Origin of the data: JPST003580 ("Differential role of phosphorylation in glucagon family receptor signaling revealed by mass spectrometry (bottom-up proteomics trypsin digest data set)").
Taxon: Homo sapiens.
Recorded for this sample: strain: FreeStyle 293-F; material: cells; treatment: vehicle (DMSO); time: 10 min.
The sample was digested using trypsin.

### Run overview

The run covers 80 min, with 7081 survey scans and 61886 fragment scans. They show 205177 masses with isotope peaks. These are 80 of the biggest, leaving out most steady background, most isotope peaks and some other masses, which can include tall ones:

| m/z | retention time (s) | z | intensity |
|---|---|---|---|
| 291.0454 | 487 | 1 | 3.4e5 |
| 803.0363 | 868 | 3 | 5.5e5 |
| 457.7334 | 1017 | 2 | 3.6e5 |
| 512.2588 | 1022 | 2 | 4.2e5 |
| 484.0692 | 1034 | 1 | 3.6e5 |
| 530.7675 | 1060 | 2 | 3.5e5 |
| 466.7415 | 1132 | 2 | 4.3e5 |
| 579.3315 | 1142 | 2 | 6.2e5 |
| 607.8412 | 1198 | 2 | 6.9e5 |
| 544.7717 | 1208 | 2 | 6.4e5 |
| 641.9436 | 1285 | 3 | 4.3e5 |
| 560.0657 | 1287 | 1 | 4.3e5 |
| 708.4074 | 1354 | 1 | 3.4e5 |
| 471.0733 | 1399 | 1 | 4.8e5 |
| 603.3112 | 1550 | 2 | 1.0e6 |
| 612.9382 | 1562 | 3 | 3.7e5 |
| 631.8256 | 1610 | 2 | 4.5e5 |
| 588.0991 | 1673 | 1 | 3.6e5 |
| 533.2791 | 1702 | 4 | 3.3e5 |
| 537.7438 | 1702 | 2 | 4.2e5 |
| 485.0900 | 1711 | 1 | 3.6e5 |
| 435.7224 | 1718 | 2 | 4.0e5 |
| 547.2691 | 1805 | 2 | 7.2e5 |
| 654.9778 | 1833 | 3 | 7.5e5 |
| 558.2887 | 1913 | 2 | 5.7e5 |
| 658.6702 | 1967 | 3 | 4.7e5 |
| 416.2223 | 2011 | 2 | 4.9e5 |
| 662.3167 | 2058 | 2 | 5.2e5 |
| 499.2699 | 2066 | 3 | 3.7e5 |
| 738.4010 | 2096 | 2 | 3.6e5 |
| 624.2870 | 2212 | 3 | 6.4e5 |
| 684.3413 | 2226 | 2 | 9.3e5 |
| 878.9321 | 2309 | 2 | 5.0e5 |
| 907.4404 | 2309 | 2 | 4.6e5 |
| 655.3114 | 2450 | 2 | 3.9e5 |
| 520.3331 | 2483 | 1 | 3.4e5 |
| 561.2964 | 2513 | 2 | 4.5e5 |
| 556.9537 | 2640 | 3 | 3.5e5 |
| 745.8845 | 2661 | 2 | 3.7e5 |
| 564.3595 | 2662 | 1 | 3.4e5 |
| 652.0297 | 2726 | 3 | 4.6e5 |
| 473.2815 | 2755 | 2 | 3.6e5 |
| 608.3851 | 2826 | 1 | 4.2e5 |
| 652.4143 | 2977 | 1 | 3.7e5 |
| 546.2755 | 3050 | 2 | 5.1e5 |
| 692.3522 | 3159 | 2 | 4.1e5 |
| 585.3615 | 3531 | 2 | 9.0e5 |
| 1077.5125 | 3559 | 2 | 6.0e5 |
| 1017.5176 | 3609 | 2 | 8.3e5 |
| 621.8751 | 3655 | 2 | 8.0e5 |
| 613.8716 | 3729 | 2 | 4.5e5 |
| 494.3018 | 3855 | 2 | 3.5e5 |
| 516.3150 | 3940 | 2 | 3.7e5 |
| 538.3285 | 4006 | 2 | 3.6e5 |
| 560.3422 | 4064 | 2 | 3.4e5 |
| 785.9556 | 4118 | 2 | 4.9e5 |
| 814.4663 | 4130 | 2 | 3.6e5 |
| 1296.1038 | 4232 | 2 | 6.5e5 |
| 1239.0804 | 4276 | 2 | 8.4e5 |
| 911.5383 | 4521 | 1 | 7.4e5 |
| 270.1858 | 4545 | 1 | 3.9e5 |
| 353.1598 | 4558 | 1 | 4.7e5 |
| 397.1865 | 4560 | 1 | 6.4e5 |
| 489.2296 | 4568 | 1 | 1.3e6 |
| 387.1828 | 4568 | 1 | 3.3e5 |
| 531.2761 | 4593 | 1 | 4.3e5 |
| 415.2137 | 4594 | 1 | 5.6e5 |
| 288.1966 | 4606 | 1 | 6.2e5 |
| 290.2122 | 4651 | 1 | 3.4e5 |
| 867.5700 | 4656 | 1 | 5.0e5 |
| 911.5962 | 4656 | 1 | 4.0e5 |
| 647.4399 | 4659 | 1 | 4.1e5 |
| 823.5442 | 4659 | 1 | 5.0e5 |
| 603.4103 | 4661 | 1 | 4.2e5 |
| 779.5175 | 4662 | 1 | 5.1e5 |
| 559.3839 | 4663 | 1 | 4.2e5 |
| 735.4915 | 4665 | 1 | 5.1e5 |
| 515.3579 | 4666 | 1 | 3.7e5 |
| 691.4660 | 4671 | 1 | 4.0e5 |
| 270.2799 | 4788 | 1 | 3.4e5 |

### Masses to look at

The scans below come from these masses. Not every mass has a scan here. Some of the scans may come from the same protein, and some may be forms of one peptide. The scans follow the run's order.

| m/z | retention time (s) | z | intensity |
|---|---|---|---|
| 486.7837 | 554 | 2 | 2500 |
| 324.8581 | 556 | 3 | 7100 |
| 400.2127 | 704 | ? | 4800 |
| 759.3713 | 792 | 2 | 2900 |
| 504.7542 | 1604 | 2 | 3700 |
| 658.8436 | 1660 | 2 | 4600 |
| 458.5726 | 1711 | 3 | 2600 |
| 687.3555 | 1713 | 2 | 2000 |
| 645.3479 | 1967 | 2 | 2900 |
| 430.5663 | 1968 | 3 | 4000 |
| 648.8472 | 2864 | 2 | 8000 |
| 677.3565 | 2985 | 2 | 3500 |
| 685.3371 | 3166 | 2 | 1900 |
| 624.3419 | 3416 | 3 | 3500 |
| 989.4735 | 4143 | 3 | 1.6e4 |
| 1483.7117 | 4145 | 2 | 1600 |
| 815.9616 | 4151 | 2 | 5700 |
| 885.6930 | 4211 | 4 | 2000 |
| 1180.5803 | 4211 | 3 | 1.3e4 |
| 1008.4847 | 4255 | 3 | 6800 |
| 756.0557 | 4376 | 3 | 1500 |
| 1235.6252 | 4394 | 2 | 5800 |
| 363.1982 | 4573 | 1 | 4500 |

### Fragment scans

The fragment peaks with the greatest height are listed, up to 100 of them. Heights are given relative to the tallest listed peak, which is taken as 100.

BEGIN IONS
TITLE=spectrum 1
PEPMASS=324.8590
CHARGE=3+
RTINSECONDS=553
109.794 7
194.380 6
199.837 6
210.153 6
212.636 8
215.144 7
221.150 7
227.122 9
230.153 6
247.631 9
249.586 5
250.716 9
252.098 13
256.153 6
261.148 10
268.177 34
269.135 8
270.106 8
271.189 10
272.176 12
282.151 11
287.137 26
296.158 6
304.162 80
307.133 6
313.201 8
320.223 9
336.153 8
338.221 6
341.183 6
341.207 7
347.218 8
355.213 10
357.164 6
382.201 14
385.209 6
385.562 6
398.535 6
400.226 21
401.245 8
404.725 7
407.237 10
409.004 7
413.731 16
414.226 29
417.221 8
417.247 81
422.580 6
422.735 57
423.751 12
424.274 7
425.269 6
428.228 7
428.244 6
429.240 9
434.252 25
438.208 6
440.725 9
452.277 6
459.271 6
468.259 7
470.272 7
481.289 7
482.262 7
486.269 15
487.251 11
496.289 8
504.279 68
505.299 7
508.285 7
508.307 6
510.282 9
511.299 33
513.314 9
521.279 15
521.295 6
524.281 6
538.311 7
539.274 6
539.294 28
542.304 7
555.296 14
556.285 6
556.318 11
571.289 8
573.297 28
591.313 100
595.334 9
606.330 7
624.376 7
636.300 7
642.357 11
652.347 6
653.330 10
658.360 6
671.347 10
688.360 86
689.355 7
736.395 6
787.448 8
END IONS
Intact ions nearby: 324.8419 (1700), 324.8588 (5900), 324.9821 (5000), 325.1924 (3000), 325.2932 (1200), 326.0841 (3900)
Ions assigned: 304.162 y2 +ER, 417.247 y3 +L, 504.279 y4 +S, 591.313 y5 +S, 296.158 y5++, 688.360 y6 +P, 422.735 y7++ +R, 556.318 b5, 287.137 y2-NH3, 400.226 y3-NH3, 486.269 y4-H2O, 487.251 y4-NH3, 573.297 y5-H2O, 671.347 y6-NH3, 413.731 y7-H2O++, 414.226 y7-NH3++, 268.177 b2-NH3, 538.311 b5-H2O, 539.294 b5-NH3, 385.209 int. PSSL, 428.228 int. RPSS
Peptide matches:
1. KRPSSLER | 99%
Source protein: Filaggrin (FLG, P20930), a common contaminant

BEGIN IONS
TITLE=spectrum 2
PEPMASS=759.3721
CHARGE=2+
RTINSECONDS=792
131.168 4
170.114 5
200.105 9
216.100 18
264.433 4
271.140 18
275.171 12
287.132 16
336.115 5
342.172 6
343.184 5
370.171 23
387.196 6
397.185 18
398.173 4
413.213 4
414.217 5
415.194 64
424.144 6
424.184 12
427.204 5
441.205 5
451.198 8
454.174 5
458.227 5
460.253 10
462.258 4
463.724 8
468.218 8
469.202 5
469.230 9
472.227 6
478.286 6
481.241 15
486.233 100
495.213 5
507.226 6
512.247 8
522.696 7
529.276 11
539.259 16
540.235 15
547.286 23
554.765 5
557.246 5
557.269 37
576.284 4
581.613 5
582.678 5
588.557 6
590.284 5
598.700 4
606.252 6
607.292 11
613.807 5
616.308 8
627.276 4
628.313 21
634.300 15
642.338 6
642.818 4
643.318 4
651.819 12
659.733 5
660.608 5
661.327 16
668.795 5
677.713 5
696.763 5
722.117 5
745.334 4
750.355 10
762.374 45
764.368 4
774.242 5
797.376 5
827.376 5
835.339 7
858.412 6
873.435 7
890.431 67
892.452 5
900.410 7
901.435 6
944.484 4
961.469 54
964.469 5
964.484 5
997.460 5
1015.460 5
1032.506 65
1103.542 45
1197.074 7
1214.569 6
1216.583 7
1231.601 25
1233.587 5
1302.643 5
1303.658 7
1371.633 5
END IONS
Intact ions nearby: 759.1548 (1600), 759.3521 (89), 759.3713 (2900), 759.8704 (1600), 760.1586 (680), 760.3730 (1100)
Ions assigned: 275.171 y3 +AGK, 460.253 y5 +NA, 547.286 y6 +S, 661.327 y7 +N, 762.374 y8 +T, 890.431 y9 +Q, 961.469 y10 +A, 481.241 y10++, 1032.506 y11 +A, 1103.542 y12 +A, 1231.601 y13 +Q, 616.308 y13++, 1302.643 y14 +A, 651.819 y14++, 216.100 b2 +(cam)-SA, 287.132 b3 +A, 415.194 b4 +Q, 486.233 b5 +A, 557.269 b6 +A, 628.313 b7 +A, 1371.633 b15, 529.276 y6-H2O, 643.318 y7-H2O, 472.227 y10-H2O++, 1214.569 y13-NH3, 607.292 y13-H2O++, 642.818 y14-H2O++, 397.185 b4-H2O, 398.173 b4-NH3, 468.218 b5-H2O, 469.202 b5-NH3, 539.259 b6-H2O, 540.235 b6-NH3, 750.355 parent-H2O++, 271.140 int. AAQ
Peptide matches:
1. (cam)-SAAQAAAQTNSNAAGK | 40%
Source protein: SERPINE1 mRNA-binding protein 1 (SERBP1, Q8NC51), if the peptide is right

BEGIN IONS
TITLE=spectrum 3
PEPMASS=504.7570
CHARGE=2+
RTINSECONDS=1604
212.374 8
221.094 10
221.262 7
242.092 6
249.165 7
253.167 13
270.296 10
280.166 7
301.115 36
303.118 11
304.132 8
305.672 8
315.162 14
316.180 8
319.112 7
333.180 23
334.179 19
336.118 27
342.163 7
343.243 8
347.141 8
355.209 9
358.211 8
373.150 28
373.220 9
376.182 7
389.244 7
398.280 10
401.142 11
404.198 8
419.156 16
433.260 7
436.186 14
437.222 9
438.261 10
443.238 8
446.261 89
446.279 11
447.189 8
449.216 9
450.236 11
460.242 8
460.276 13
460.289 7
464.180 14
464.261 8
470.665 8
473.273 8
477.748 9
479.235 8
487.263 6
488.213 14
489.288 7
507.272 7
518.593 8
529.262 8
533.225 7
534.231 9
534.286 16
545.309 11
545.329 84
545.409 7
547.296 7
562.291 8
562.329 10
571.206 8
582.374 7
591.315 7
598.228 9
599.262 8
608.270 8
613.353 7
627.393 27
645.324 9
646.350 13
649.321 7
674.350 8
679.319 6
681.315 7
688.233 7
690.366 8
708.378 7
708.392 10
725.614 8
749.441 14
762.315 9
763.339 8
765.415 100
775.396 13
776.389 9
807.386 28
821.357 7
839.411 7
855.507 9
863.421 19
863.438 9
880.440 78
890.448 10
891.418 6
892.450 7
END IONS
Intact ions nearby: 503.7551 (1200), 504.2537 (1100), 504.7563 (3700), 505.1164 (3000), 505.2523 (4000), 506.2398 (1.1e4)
Ions assigned: 333.180 y3 +EGK, 446.261 y4 +L, 545.329 y5 +V, 708.392 y6 +Y, 765.415 y7 +G, 880.440 y8 +D, 301.115 b3 +(cam)-ADG, 464.180 b4 +Y, 315.162 y3-H2O, 863.421 y8-NH3, 436.186 a4, 336.118 int. DGY
Peptide matches:
1. (cam)-ADGYVLEGK | 90%
Source protein: Small ribosomal subunit protein eS8 (RPS8, P62241)

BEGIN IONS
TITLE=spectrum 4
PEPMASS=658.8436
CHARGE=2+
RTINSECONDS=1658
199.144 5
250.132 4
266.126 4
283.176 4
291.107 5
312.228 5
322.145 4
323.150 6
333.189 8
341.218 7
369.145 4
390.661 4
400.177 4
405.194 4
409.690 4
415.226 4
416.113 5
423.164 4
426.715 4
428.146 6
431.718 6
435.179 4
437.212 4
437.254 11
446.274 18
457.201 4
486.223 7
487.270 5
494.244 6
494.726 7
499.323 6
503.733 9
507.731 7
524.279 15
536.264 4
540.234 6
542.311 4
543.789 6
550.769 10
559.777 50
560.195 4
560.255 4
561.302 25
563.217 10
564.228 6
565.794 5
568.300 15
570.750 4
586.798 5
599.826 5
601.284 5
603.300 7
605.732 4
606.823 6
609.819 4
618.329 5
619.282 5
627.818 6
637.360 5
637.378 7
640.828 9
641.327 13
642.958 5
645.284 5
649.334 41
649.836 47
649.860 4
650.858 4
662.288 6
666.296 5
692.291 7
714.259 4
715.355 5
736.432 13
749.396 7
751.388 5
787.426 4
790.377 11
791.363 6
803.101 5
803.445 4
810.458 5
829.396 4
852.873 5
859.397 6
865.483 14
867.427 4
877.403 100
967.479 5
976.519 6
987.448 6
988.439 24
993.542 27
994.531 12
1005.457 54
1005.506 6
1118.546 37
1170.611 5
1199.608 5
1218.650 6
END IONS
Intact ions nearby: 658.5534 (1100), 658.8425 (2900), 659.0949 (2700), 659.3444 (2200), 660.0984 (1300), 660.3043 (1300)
Ions assigned: 333.189 y3 +ASR, 446.274 y4 +I, 561.302 y5 +D, 790.377 y7 +ND, 877.403 y8 +S, 1005.457 y9 +Q, 1118.546 y10 +I, 559.777 y10++, 199.144 b2 +VV, 312.228 b3 +I, 859.397 y8-H2O, 987.448 y9-H2O, 988.439 y9-NH3, 494.726 y9-NH3++, 550.769 y10-H2O++, 1199.608 y11-H2O, 967.479 b9-NH3, 649.836 parent-H2O++, 341.218 int. VIQ
Peptide matches:
1. VVIQSNDDIASR | 99%
Source protein: Ubiquitin carboxyl-terminal hydrolase 9X (USP9X, Q93008)

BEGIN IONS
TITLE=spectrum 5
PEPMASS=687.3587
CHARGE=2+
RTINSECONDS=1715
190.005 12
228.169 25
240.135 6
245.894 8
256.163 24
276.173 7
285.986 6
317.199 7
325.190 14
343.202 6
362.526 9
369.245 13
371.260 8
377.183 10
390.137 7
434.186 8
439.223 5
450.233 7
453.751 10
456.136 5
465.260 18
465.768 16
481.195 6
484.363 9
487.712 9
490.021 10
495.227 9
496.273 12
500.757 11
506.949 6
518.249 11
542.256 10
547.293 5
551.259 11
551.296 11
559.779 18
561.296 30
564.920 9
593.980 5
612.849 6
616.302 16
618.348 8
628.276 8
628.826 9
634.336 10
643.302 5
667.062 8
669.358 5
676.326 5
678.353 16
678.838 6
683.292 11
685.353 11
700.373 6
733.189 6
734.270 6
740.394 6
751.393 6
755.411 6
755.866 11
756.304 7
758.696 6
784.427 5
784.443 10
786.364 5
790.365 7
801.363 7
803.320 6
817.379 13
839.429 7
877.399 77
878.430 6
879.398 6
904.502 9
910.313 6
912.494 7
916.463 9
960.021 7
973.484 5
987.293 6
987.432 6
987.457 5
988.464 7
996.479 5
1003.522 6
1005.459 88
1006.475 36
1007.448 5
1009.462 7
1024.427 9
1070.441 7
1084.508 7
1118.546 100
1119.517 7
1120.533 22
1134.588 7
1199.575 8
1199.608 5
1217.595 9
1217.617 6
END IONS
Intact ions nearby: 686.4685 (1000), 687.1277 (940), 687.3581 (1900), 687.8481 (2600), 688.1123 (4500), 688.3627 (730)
Against scan 4, this peptide measures about 57.03 Da heavier. Shared peaks include that scan's y5, y7, y8, y9, y10 and y10++.
Ions assigned: 561.296 y5, 676.326 y6 +D, 790.365 y7 +N, 877.399 y8 +S, 1005.459 y9 +Q, 1118.546 y10 +I, 559.779 y10++, 1217.617 y11 +V, 256.163 b2 +(cam)-VV, 369.245 b3 +I, 1199.575 b11, 987.457 y9-H2O, 551.259 y10-NH3++, 1199.608 y11-H2O, 228.169 a2, 678.353 parent-H2O++, 678.838 parent-NH3++
Peptide matches:
1. (cam)-VVIQSNDDIASR | 85%
Source protein: Ubiquitin carboxyl-terminal hydrolase 9X (USP9X, Q93008)

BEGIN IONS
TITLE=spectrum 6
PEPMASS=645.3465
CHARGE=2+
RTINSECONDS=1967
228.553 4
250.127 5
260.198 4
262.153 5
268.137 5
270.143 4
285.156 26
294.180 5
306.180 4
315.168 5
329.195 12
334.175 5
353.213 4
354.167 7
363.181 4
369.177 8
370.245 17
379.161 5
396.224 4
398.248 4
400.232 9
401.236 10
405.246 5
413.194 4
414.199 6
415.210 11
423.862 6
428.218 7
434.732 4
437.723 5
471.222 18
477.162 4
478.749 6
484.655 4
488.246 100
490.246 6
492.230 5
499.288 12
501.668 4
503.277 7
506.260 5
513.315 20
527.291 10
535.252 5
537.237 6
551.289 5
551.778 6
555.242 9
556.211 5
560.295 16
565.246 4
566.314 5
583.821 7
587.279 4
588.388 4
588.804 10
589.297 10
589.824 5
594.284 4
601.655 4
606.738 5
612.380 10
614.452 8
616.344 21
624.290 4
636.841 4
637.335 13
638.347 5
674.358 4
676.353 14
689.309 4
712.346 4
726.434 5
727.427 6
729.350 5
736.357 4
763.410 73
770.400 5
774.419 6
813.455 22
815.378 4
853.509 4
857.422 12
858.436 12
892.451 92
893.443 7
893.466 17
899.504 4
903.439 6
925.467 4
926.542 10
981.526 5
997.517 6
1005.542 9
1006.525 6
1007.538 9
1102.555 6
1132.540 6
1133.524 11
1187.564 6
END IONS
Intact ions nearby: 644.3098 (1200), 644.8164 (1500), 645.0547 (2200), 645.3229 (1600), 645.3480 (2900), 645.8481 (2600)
Ions assigned: 262.153 y2 +SR, 488.246 y4 +PE, 616.344 y5 +K, 763.410 y6 +F, 892.451 y7 +E, 1005.542 y8 +I, 503.277 y8++, 560.295 y9++ +N, 588.804 y10++ +G, 285.156 b3 +LGN, 527.291 b5 +IE, 674.358 b6 +F, 899.504 b8 +KP, 471.222 y4-NH3, 437.723 y7-H2O++, 1102.555 y9-NH3, 551.289 y9-H2O++, 551.778 y9-NH3++, 506.260 b9-NH3++, 499.288 a5, 636.841 parent-NH3++, 414.199 int. GNIE
Peptide matches:
1. LGNIEFKPESR | 99%
Source protein: Unconventional myosin-Ib (MYO1B, O43795)

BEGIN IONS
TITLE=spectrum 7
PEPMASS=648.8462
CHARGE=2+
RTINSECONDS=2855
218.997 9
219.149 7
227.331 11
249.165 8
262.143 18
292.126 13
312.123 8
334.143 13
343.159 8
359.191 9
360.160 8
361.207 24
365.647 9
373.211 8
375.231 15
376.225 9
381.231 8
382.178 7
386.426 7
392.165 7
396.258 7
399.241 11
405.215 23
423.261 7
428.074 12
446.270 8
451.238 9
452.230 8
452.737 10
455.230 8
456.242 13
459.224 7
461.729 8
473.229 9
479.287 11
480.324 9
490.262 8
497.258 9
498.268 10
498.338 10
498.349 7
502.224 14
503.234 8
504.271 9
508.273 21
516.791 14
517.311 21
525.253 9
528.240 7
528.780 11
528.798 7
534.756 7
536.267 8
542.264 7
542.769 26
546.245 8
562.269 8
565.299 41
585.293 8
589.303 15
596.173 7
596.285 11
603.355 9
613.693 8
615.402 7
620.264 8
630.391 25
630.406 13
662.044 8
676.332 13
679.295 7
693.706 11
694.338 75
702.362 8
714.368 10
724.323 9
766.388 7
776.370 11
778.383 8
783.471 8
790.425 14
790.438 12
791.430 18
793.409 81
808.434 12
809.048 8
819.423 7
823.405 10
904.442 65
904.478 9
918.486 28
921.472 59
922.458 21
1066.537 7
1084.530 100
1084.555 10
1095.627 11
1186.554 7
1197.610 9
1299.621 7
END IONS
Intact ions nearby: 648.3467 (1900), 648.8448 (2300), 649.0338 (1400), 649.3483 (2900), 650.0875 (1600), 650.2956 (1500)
Ions assigned: 262.143 y2 +DK, 361.207 y3 +V, 508.273 y4 +F, 565.299 y5 +G, 694.338 y6 +E, 793.409 y7 +V, 921.472 y8 +Q, 1084.530 y9 +Y, 542.769 y9++, 1197.610 y10 +L, 376.225 b3 +VLY, 603.355 b5 +QV, 490.262 y4-H2O, 676.332 y6-H2O, 776.370 y7-NH3, 904.442 y8-NH3, 452.230 y8-H2O++, 1066.537 y9-H2O, 714.368 b6-H2O, 918.486 b8-H2O, 405.215 int. LYQ
Peptide matches:
1. VLYQVEGFVDK | 99%
Source protein: Unconventional myosin-Ib (MYO1B, O43795)
Another precursor seems to contribute: TYIQC(cam)IAAISR [z=2] - 446.270 y4, 517.311 y5, 630.391 y6, 790.425 y7

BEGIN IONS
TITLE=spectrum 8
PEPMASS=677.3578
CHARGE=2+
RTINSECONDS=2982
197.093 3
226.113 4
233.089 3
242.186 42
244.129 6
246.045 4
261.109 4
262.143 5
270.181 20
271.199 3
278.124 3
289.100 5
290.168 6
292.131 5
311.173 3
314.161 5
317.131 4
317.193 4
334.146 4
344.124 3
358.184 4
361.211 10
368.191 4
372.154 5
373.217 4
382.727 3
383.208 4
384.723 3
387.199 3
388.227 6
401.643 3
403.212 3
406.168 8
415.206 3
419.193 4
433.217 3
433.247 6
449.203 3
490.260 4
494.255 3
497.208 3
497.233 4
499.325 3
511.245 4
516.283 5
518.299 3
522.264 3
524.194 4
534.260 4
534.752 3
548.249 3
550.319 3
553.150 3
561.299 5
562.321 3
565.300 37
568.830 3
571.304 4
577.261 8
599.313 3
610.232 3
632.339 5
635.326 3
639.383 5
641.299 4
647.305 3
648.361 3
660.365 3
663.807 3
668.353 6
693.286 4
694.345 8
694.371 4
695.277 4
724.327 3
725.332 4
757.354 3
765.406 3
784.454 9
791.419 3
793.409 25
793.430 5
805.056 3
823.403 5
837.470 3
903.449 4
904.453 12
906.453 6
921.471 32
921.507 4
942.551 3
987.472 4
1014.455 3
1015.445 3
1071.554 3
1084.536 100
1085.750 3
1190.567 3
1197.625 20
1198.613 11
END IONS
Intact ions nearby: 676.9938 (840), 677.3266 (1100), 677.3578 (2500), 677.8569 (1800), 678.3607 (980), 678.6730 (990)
Relative to scan 7, the neutral mass is about 57.02 Da heavier. Shared peaks include scan 7's y2, y3, y5, y6, y7, y8, y9 and y10. Moved by the same mass: that scan's b3 to 433.247, b5 to 660.365.
Ions assigned: 262.143 y2 +DK, 361.211 y3 +V, 565.300 y5 +GF, 694.345 y6 +E, 793.409 y7 +V, 921.471 y8 +Q, 1084.536 y9 +Y, 1197.625 y10 +L, 599.313 y10++, 270.181 b2 +(cam)-VL, 433.247 b3 +Y, 561.299 b4 +Q, 660.365 b5 +V, 244.129 y2-H2O, 490.260 y4-H2O, 903.449 y8-H2O, 904.453 y8-NH3, 534.260 y9-NH3++, 1190.567 b10-NH3, 242.186 a2, 668.353 parent-H2O++, 292.131 int. YQ, 419.193 int. GFVD
Peptide matches:
1. (cam)-VLYQVEGFVDK | 85%
Source protein: Unconventional myosin-Ib (MYO1B, O43795)

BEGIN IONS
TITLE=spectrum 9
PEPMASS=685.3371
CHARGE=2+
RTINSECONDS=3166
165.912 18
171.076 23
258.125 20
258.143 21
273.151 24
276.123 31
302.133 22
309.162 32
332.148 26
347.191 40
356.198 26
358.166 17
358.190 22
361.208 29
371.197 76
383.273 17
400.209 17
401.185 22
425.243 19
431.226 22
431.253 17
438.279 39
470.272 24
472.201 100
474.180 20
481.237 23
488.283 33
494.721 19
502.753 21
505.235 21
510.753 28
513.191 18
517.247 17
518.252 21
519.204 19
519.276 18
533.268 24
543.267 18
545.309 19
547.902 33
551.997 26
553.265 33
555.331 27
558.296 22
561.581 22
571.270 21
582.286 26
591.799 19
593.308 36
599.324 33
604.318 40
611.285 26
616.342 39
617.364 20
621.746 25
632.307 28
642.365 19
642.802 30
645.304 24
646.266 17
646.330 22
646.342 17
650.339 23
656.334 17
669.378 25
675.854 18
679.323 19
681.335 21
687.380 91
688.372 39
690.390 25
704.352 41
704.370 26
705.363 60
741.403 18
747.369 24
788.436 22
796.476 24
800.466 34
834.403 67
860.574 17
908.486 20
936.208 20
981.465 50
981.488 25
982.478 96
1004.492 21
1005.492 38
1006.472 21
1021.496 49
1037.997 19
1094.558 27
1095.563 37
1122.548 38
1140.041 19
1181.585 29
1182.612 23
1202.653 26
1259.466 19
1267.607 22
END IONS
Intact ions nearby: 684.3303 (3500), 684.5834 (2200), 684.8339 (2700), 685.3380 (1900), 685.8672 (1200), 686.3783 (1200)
Ions assigned: 347.191 y3 +EAK, 533.268 y4 +W, 604.318 y5 +A, 705.363 y6 +T, 834.403 y7 +E, 981.465 y8 +F, 1094.558 y9 +L, 1181.585 y10 +S, 276.123 b3 +STS, 582.286 y10-H2O++, 171.076 b2-H2O, 371.197 b4-H2O, 518.252 b5-H2O, 1005.492 b9-H2O
Peptide matches:
1. STSLFETAWEAK | 99%
Source protein: Kinetochore-associated protein 1 (KNTC1, P50748)

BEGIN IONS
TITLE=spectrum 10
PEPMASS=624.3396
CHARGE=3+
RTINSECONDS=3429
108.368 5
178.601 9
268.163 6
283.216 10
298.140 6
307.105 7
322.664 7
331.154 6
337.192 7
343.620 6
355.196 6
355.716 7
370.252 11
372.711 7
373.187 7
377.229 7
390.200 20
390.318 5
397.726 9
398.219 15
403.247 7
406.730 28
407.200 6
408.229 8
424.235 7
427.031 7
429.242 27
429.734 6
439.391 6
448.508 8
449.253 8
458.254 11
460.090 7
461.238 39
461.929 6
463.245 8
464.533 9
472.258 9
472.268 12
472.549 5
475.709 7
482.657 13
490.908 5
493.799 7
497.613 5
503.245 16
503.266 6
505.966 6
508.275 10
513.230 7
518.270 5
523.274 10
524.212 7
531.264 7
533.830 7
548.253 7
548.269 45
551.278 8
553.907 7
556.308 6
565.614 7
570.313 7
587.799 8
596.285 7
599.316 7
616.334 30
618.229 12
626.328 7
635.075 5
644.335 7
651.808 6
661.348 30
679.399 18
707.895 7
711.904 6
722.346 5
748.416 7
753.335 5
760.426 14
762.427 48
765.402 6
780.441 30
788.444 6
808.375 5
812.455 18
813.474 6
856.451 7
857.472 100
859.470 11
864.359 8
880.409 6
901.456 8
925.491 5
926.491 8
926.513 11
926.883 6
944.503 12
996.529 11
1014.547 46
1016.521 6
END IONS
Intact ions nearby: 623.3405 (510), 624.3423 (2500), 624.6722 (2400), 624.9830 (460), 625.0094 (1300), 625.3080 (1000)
Ions assigned: 661.348 y5, 760.426 y6 +V, 857.472 y7 +P, 429.242 y7++, 944.503 y8 +S, 812.455 y14++, 472.258 b4, 925.491 b8, 644.335 y5-NH3, 322.664 y5-NH3++, 926.513 y8-H2O, 926.491 b8 13C
Peptide matches:
1. MNLLPNIESPVTRQEK selected as M+2 | 45%
Source protein: 26S proteasome regulatory subunit 6A (PSMC3, P17980), if the peptide is right

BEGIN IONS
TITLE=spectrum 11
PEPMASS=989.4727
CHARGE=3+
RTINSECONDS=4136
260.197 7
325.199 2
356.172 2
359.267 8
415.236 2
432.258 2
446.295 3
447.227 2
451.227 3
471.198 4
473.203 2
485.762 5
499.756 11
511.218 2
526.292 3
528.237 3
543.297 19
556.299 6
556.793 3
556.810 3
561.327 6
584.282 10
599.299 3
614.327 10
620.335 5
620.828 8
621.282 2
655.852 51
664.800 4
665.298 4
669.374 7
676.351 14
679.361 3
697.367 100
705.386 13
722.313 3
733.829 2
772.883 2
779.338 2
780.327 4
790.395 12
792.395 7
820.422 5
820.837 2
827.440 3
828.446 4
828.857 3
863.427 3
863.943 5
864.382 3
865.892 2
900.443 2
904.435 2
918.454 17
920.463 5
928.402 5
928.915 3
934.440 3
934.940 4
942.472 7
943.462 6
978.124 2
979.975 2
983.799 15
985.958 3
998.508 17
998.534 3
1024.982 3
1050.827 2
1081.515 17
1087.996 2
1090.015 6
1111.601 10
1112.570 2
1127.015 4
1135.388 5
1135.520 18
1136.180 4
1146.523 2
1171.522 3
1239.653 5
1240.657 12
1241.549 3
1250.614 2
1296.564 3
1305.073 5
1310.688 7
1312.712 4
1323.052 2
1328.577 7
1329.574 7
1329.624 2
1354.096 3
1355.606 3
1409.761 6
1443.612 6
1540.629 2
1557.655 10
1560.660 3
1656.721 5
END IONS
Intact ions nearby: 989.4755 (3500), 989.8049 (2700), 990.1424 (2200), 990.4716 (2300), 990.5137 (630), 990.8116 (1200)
Ions assigned: 260.197 y2 +LK, 359.267 y3 +V, 446.295 y4 +S, 561.327 y5 +D, 676.351 y6 +D, 790.395 y7 +N, 918.454 y8 +Q, 1081.515 y9 +Y, 1241.549 y10 +C(cam), 621.282 y10++, 1328.577 y11 +S, 664.800 y11++, 1443.612 y12 +D, 722.313 y12++, 1557.655 y13 +N, 779.338 y13++, 1656.721 y14 +V, 828.857 y14++, 864.382 y15++ +A, 928.402 y16++ +Q, 1135.520 y20++, 356.172 b3 +HFA, 471.198 b4 +D, 584.282 b5 +L, 697.367 b6 +L, 998.508 b9 +PGF, 499.756 b9++, 1111.601 b10 +L, 556.299 b10++, 1239.653 b11 +Q, 620.335 b11++, 1310.688 b12 +A, 655.852 b12++, 1409.761 b13 +V, 705.386 b13++, 863.427 b16++ +NDS, 943.462 b17++ +C(cam), 1024.982 b18++ +Y, 1354.096 b24++, 900.443 y8-H2O, 1540.629 y13-NH3, 1127.015 y20-NH3++, 679.361 b6-H2O, 934.440 b17-H2O++, 934.940 b17-NH3++, 669.374 a6, 983.799 parent-NH3+++, 415.236 int. LPGF, 447.227 int. FADL, 543.297 int. PGFLQ, 614.327 int. PGFLQA, 665.298 y11++ 13C, 1329.574 y11 13C
Peptide matches:
1. HFADLLPGFLQAVNDSC(cam)YQNDDSVLK | 99%
Source protein: Importin-5 (IPO5, O00410)

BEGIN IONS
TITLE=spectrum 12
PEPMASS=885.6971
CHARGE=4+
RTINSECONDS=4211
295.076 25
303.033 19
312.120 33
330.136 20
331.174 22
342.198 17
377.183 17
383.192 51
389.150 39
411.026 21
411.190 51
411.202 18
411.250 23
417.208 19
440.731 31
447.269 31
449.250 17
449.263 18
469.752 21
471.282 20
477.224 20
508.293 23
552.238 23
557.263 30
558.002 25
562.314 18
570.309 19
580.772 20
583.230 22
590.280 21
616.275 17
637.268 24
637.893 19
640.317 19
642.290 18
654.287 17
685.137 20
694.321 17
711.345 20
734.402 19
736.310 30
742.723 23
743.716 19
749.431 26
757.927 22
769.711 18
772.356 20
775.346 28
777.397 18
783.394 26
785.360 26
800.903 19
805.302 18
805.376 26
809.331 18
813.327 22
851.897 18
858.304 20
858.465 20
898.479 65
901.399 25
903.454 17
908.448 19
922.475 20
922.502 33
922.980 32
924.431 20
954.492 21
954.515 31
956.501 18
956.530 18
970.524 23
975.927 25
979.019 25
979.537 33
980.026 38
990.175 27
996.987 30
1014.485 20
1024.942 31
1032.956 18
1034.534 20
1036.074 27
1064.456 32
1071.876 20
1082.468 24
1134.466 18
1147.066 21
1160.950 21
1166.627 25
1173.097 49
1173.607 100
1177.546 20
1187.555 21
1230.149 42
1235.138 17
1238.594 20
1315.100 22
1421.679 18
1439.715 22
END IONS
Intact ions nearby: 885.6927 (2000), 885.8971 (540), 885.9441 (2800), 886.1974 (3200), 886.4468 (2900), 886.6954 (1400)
Ions assigned: 449.250 y8++, 954.492 y9 +G, 922.475 y17++, 979.019 y18++ +I, 1173.097 y21++ +C(cam)DL, 330.136 b3 +EEA, 557.263 b5 +VQ, 805.376 b7 +TF, 1082.468 b9 +NY, 1187.555 b20++, 783.394 y7-NH3, 440.731 y8-NH3++, 970.524 y18-NH3++, 312.120 b3-H2O, 411.190 b4-H2O, 901.399 b8-H2O, 1064.456 b9-H2O, 1177.546 b10-H2O, 377.183 int. QTF, 389.150 int. LC(cam)D, 447.269 int. HPIV, 922.980 y17++ 13C, 1173.607 y21++ 13C
Peptide matches:
1. EEAVQTFNYLC(cam)DLIESNHPIVLGPNNTNLPK | 90%
Source protein: Importin-5 (IPO5, O00410)

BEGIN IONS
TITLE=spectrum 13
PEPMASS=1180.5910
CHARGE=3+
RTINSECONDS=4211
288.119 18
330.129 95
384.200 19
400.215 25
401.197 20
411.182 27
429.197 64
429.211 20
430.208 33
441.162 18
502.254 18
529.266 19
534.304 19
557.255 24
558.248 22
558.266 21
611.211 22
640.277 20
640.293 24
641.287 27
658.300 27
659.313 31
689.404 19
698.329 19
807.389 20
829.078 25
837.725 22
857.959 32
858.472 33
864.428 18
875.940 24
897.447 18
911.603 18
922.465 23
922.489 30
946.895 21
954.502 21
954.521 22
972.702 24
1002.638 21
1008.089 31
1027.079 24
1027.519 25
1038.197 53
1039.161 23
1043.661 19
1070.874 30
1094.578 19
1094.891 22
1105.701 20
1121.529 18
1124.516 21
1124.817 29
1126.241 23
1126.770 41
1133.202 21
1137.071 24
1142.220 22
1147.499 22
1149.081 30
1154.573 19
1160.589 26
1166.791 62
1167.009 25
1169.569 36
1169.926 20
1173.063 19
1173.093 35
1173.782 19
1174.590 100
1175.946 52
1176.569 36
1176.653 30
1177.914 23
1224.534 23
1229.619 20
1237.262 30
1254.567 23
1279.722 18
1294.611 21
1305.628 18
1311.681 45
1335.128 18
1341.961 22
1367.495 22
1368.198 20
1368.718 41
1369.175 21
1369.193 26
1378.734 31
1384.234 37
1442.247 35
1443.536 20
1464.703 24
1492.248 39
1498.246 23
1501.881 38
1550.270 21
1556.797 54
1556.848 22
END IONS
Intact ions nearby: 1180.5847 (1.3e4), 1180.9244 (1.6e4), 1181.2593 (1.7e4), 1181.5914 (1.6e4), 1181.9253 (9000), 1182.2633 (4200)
Same neutral mass as scan 12, at another charge and at about the same time. The peaks in common include scan 12's b3, b5, y9, y17++ and y21++.
Ions assigned: 954.502 y9, 534.304 y10++ +L, 1279.722 y12 +IV, 857.959 y16++, 922.489 y17++ +E, 1173.093 y21++, 1229.619 y22++ +L, 1368.198 y24++ +NY, 1492.248 y26++ +TF, 1070.874 y28+++ +VQ, 330.129 b3 +EEA, 429.197 b4 +V, 557.255 b5 +Q, 658.300 b6 +T, 411.182 b4-H2O, 640.293 b6-H2O, 641.287 b6-NH3, 1174.590 parent-H2O+++, 400.215 int. AVQT
Peptide matches:
1. EEAVQTFNYLC(cam)DLIESNHPIVLGPNNTNLPK | 90%
Source protein: Importin-5 (IPO5, O00410)

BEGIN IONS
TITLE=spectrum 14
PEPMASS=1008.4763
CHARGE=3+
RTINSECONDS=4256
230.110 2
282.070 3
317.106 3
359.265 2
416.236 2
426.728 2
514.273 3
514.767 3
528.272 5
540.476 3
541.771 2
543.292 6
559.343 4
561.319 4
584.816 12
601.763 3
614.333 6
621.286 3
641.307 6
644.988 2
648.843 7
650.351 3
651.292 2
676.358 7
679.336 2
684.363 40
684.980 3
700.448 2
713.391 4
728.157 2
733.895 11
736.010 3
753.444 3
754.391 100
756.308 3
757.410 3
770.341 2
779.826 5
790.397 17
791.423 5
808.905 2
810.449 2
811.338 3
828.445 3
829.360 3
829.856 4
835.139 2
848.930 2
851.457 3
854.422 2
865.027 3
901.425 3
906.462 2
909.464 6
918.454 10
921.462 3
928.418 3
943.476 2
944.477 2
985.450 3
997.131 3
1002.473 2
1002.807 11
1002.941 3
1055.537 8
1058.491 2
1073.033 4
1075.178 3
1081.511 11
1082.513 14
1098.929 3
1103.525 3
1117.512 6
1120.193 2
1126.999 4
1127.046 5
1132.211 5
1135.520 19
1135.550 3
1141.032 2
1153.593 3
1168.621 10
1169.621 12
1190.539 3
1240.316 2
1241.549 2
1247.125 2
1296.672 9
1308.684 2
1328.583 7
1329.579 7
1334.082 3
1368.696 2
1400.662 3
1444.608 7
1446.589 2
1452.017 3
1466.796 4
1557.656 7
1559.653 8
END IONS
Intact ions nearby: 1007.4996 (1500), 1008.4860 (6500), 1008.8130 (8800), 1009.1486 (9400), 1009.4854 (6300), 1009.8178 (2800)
Ions assigned: 359.265 y3 +VLK, 561.319 y5 +DS, 676.358 y6 +D, 790.397 y7 +N, 918.454 y8 +Q, 1081.511 y9 +Y, 1241.549 y10 +C(cam), 621.286 y10++, 1328.583 y11 +S, 1557.656 y13 +ND, 928.418 y16++ +QAV, 1058.491 y18++ +FL, 1135.520 y20++ +PG, 641.307 b5, 754.391 b6 +L, 851.457 b7 +P, 1055.537 b9 +GF, 528.272 b9++, 1168.621 b10 +L, 584.816 b10++, 1296.672 b11 +Q, 648.843 b11++, 684.363 b12++ +A, 1466.796 b13 +V, 733.895 b13++, 1117.512 b19++, 901.425 y8-NH3, 1126.999 y20-NH3++, 1002.473 parent-H2O+++, 1002.807 parent-NH3+++, 543.292 int. PGFLQ, 614.333 int. PGFLQA, 1082.513 y9 13C, 1169.621 b10 13C, 1329.579 y11 13C
Peptide matches:
1. H(cam)FADLLPGFLQAVNDSC(cam)YQNDDSVLK | 35%
2. (cam)-HFADLLPGFLQAVNDSC(cam)YQNDDSVLK | 20%
3. HFAD(cam)LLPGFLQAVNDSC(cam)YQNDDSVLK | 5%
Localization is not certain.
Source protein: Importin-5 (IPO5, O00410), if the peptide is right

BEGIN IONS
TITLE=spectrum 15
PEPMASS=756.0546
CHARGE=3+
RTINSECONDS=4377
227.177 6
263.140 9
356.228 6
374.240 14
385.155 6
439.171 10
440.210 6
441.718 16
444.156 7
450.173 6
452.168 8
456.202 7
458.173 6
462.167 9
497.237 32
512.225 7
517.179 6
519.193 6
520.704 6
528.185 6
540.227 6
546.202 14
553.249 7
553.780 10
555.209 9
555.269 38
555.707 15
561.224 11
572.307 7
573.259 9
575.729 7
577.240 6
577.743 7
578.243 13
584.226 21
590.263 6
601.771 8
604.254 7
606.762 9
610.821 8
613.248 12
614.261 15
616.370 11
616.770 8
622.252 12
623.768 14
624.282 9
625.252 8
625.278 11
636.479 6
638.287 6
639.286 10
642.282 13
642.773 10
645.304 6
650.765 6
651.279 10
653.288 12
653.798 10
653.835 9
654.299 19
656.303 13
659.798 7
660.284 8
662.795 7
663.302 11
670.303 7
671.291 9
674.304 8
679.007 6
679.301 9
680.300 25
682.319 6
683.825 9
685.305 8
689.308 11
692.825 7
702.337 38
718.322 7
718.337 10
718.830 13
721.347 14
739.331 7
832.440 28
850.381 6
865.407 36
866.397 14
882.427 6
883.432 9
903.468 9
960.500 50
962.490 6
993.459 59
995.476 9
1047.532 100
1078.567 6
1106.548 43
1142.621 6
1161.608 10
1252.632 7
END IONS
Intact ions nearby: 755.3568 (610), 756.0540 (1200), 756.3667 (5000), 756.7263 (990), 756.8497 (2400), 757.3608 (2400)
Ions assigned: 374.240 y3 +LNK, 616.370 y5 +EL, 832.440 y7 +SE, 903.468 y8 +A, 960.500 y9 +G, 1047.532 y10 +S, 456.202 b3 +(cam)-NFH, 555.269 b4 +V, 702.337 b5 +F, 865.407 b6 +Y, 993.459 b7 +Q, 497.237 b7++, 1106.548 b8 +L, 553.780 b8++, 653.835 b10++ +LS, 356.228 y3-H2O, 1142.621 y11-H2O, 572.307 y11-NH3++, 439.171 b3-NH3, 685.305 b5-NH3, 227.177 int. LL
Peptide matches:
1. (cam)-NFHVFYQLLSGASEELLNK | 50%
2. NFH(cam)VFYQLLSGASEELLNK | 20%
Localization is not certain.
Source protein: Unconventional myosin-Ib (MYO1B, O43795), if the peptide is right

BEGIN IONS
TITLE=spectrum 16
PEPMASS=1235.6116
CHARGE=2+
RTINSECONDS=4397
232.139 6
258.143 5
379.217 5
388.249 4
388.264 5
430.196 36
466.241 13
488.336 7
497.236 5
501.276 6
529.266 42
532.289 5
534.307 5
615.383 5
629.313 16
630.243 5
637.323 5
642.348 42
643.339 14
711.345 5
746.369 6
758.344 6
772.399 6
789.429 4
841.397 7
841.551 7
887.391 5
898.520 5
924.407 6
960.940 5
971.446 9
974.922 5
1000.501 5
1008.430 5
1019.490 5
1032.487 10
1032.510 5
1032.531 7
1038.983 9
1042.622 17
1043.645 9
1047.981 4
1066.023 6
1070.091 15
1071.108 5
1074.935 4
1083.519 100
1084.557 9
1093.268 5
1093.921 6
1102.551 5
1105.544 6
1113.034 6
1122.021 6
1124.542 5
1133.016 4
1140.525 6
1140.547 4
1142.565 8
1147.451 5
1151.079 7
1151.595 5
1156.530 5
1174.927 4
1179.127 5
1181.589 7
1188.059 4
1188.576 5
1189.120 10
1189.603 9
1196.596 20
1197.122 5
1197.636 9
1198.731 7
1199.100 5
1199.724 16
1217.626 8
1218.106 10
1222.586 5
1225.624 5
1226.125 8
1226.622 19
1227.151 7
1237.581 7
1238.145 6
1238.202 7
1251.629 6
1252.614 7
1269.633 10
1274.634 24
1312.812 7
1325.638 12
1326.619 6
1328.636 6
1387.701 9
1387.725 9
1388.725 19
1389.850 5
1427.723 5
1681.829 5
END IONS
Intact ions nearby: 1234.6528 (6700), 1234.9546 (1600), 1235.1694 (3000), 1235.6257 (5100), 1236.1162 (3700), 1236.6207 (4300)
Ions assigned: 232.139 y2 +GR, 466.241 y4 +SF, 629.313 y5 +Y, 758.344 y6 +E, 887.391 y7 +E, 1083.519 y9 +PV, 1196.596 y10 +I, 1325.638 y11 +E, 1681.829 y14 +NEL, 841.397 y14++, 430.196 b4, 529.266 b5 +V, 642.348 b6 +L, 789.429 b7 +F, 1032.510 b9 +NE, 1274.634 b11 +LE, 1387.701 b12 +I, 711.345 y12-NH3++, 1226.622 parent-H2O++
Peptide matches:
1. (cam)-SGVEVLFNELEIPVEEYSFGR | 75%
Source protein: Unconventional myosin-Ib (MYO1B, O43795), if the peptide is right

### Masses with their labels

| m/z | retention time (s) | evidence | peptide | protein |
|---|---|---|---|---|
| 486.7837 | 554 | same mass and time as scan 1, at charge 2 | KRPSSLER | FLG, a contaminant |
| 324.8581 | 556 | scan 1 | KRPSSLER | FLG, a contaminant |
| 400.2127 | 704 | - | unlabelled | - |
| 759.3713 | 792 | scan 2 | (cam)-SAAQAAAQTNSNAAGK (only a guess) | SERBP1, if the peptide is right |
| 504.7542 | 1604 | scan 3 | (cam)-ADGYVLEGK | RPS8 |
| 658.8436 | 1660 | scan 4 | VVIQSNDDIASR | USP9X |
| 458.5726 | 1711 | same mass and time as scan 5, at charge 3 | (cam)-VVIQSNDDIASR | USP9X |
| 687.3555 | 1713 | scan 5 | (cam)-VVIQSNDDIASR | USP9X |
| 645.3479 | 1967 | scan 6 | LGNIEFKPESR | MYO1B |
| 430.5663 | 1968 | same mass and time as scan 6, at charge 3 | LGNIEFKPESR | MYO1B |
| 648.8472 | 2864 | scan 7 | VLYQVEGFVDK | MYO1B |
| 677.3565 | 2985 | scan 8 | (cam)-VLYQVEGFVDK | MYO1B |
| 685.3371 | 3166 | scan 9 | STSLFETAWEAK | KNTC1 |
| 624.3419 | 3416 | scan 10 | MNLLPNIESPVTRQEK selected as M+2 (only a guess) | PSMC3, if the peptide is right |
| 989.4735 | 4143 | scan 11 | HFADLLPGFLQAVNDSC(cam)YQNDDSVLK | IPO5 |
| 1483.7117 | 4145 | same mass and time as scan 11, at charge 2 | HFADLLPGFLQAVNDSC(cam)YQNDDSVLK | IPO5 |
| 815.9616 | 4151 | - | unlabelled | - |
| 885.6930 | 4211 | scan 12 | EEAVQTFNYLC(cam)DLIESNHPIVLGPNNTNLPK | IPO5 |
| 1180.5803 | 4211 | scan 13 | EEAVQTFNYLC(cam)DLIESNHPIVLGPNNTNLPK | IPO5 |
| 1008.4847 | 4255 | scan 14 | H(cam)FADLLPGFLQAVNDSC(cam)YQNDDSVLK (only a guess) | IPO5, if the peptide is right |
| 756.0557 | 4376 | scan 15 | (cam)-NFHVFYQLLSGASEELLNK (only a guess) | MYO1B, if the peptide is right |
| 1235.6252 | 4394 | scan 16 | (cam)-SGVEVLFNELEIPVEEYSFGR (uncertain) | MYO1B, if the peptide is right |
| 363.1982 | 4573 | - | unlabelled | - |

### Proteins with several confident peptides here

- Scans 6, 7 and 8: 2 peptides of Unconventional myosin-Ib (MYO1B, O43795). These scans cover residues 281-291 and 519-529 of its 1136 residues. Scans 15 and 16 may belong here too.
- Scans 11, 12 and 13: 2 peptides of Importin-5 (IPO5, O00410). These scans cover residues 213-238 and 1007-1037 of its 1097 residues. Scan 14 may belong here too.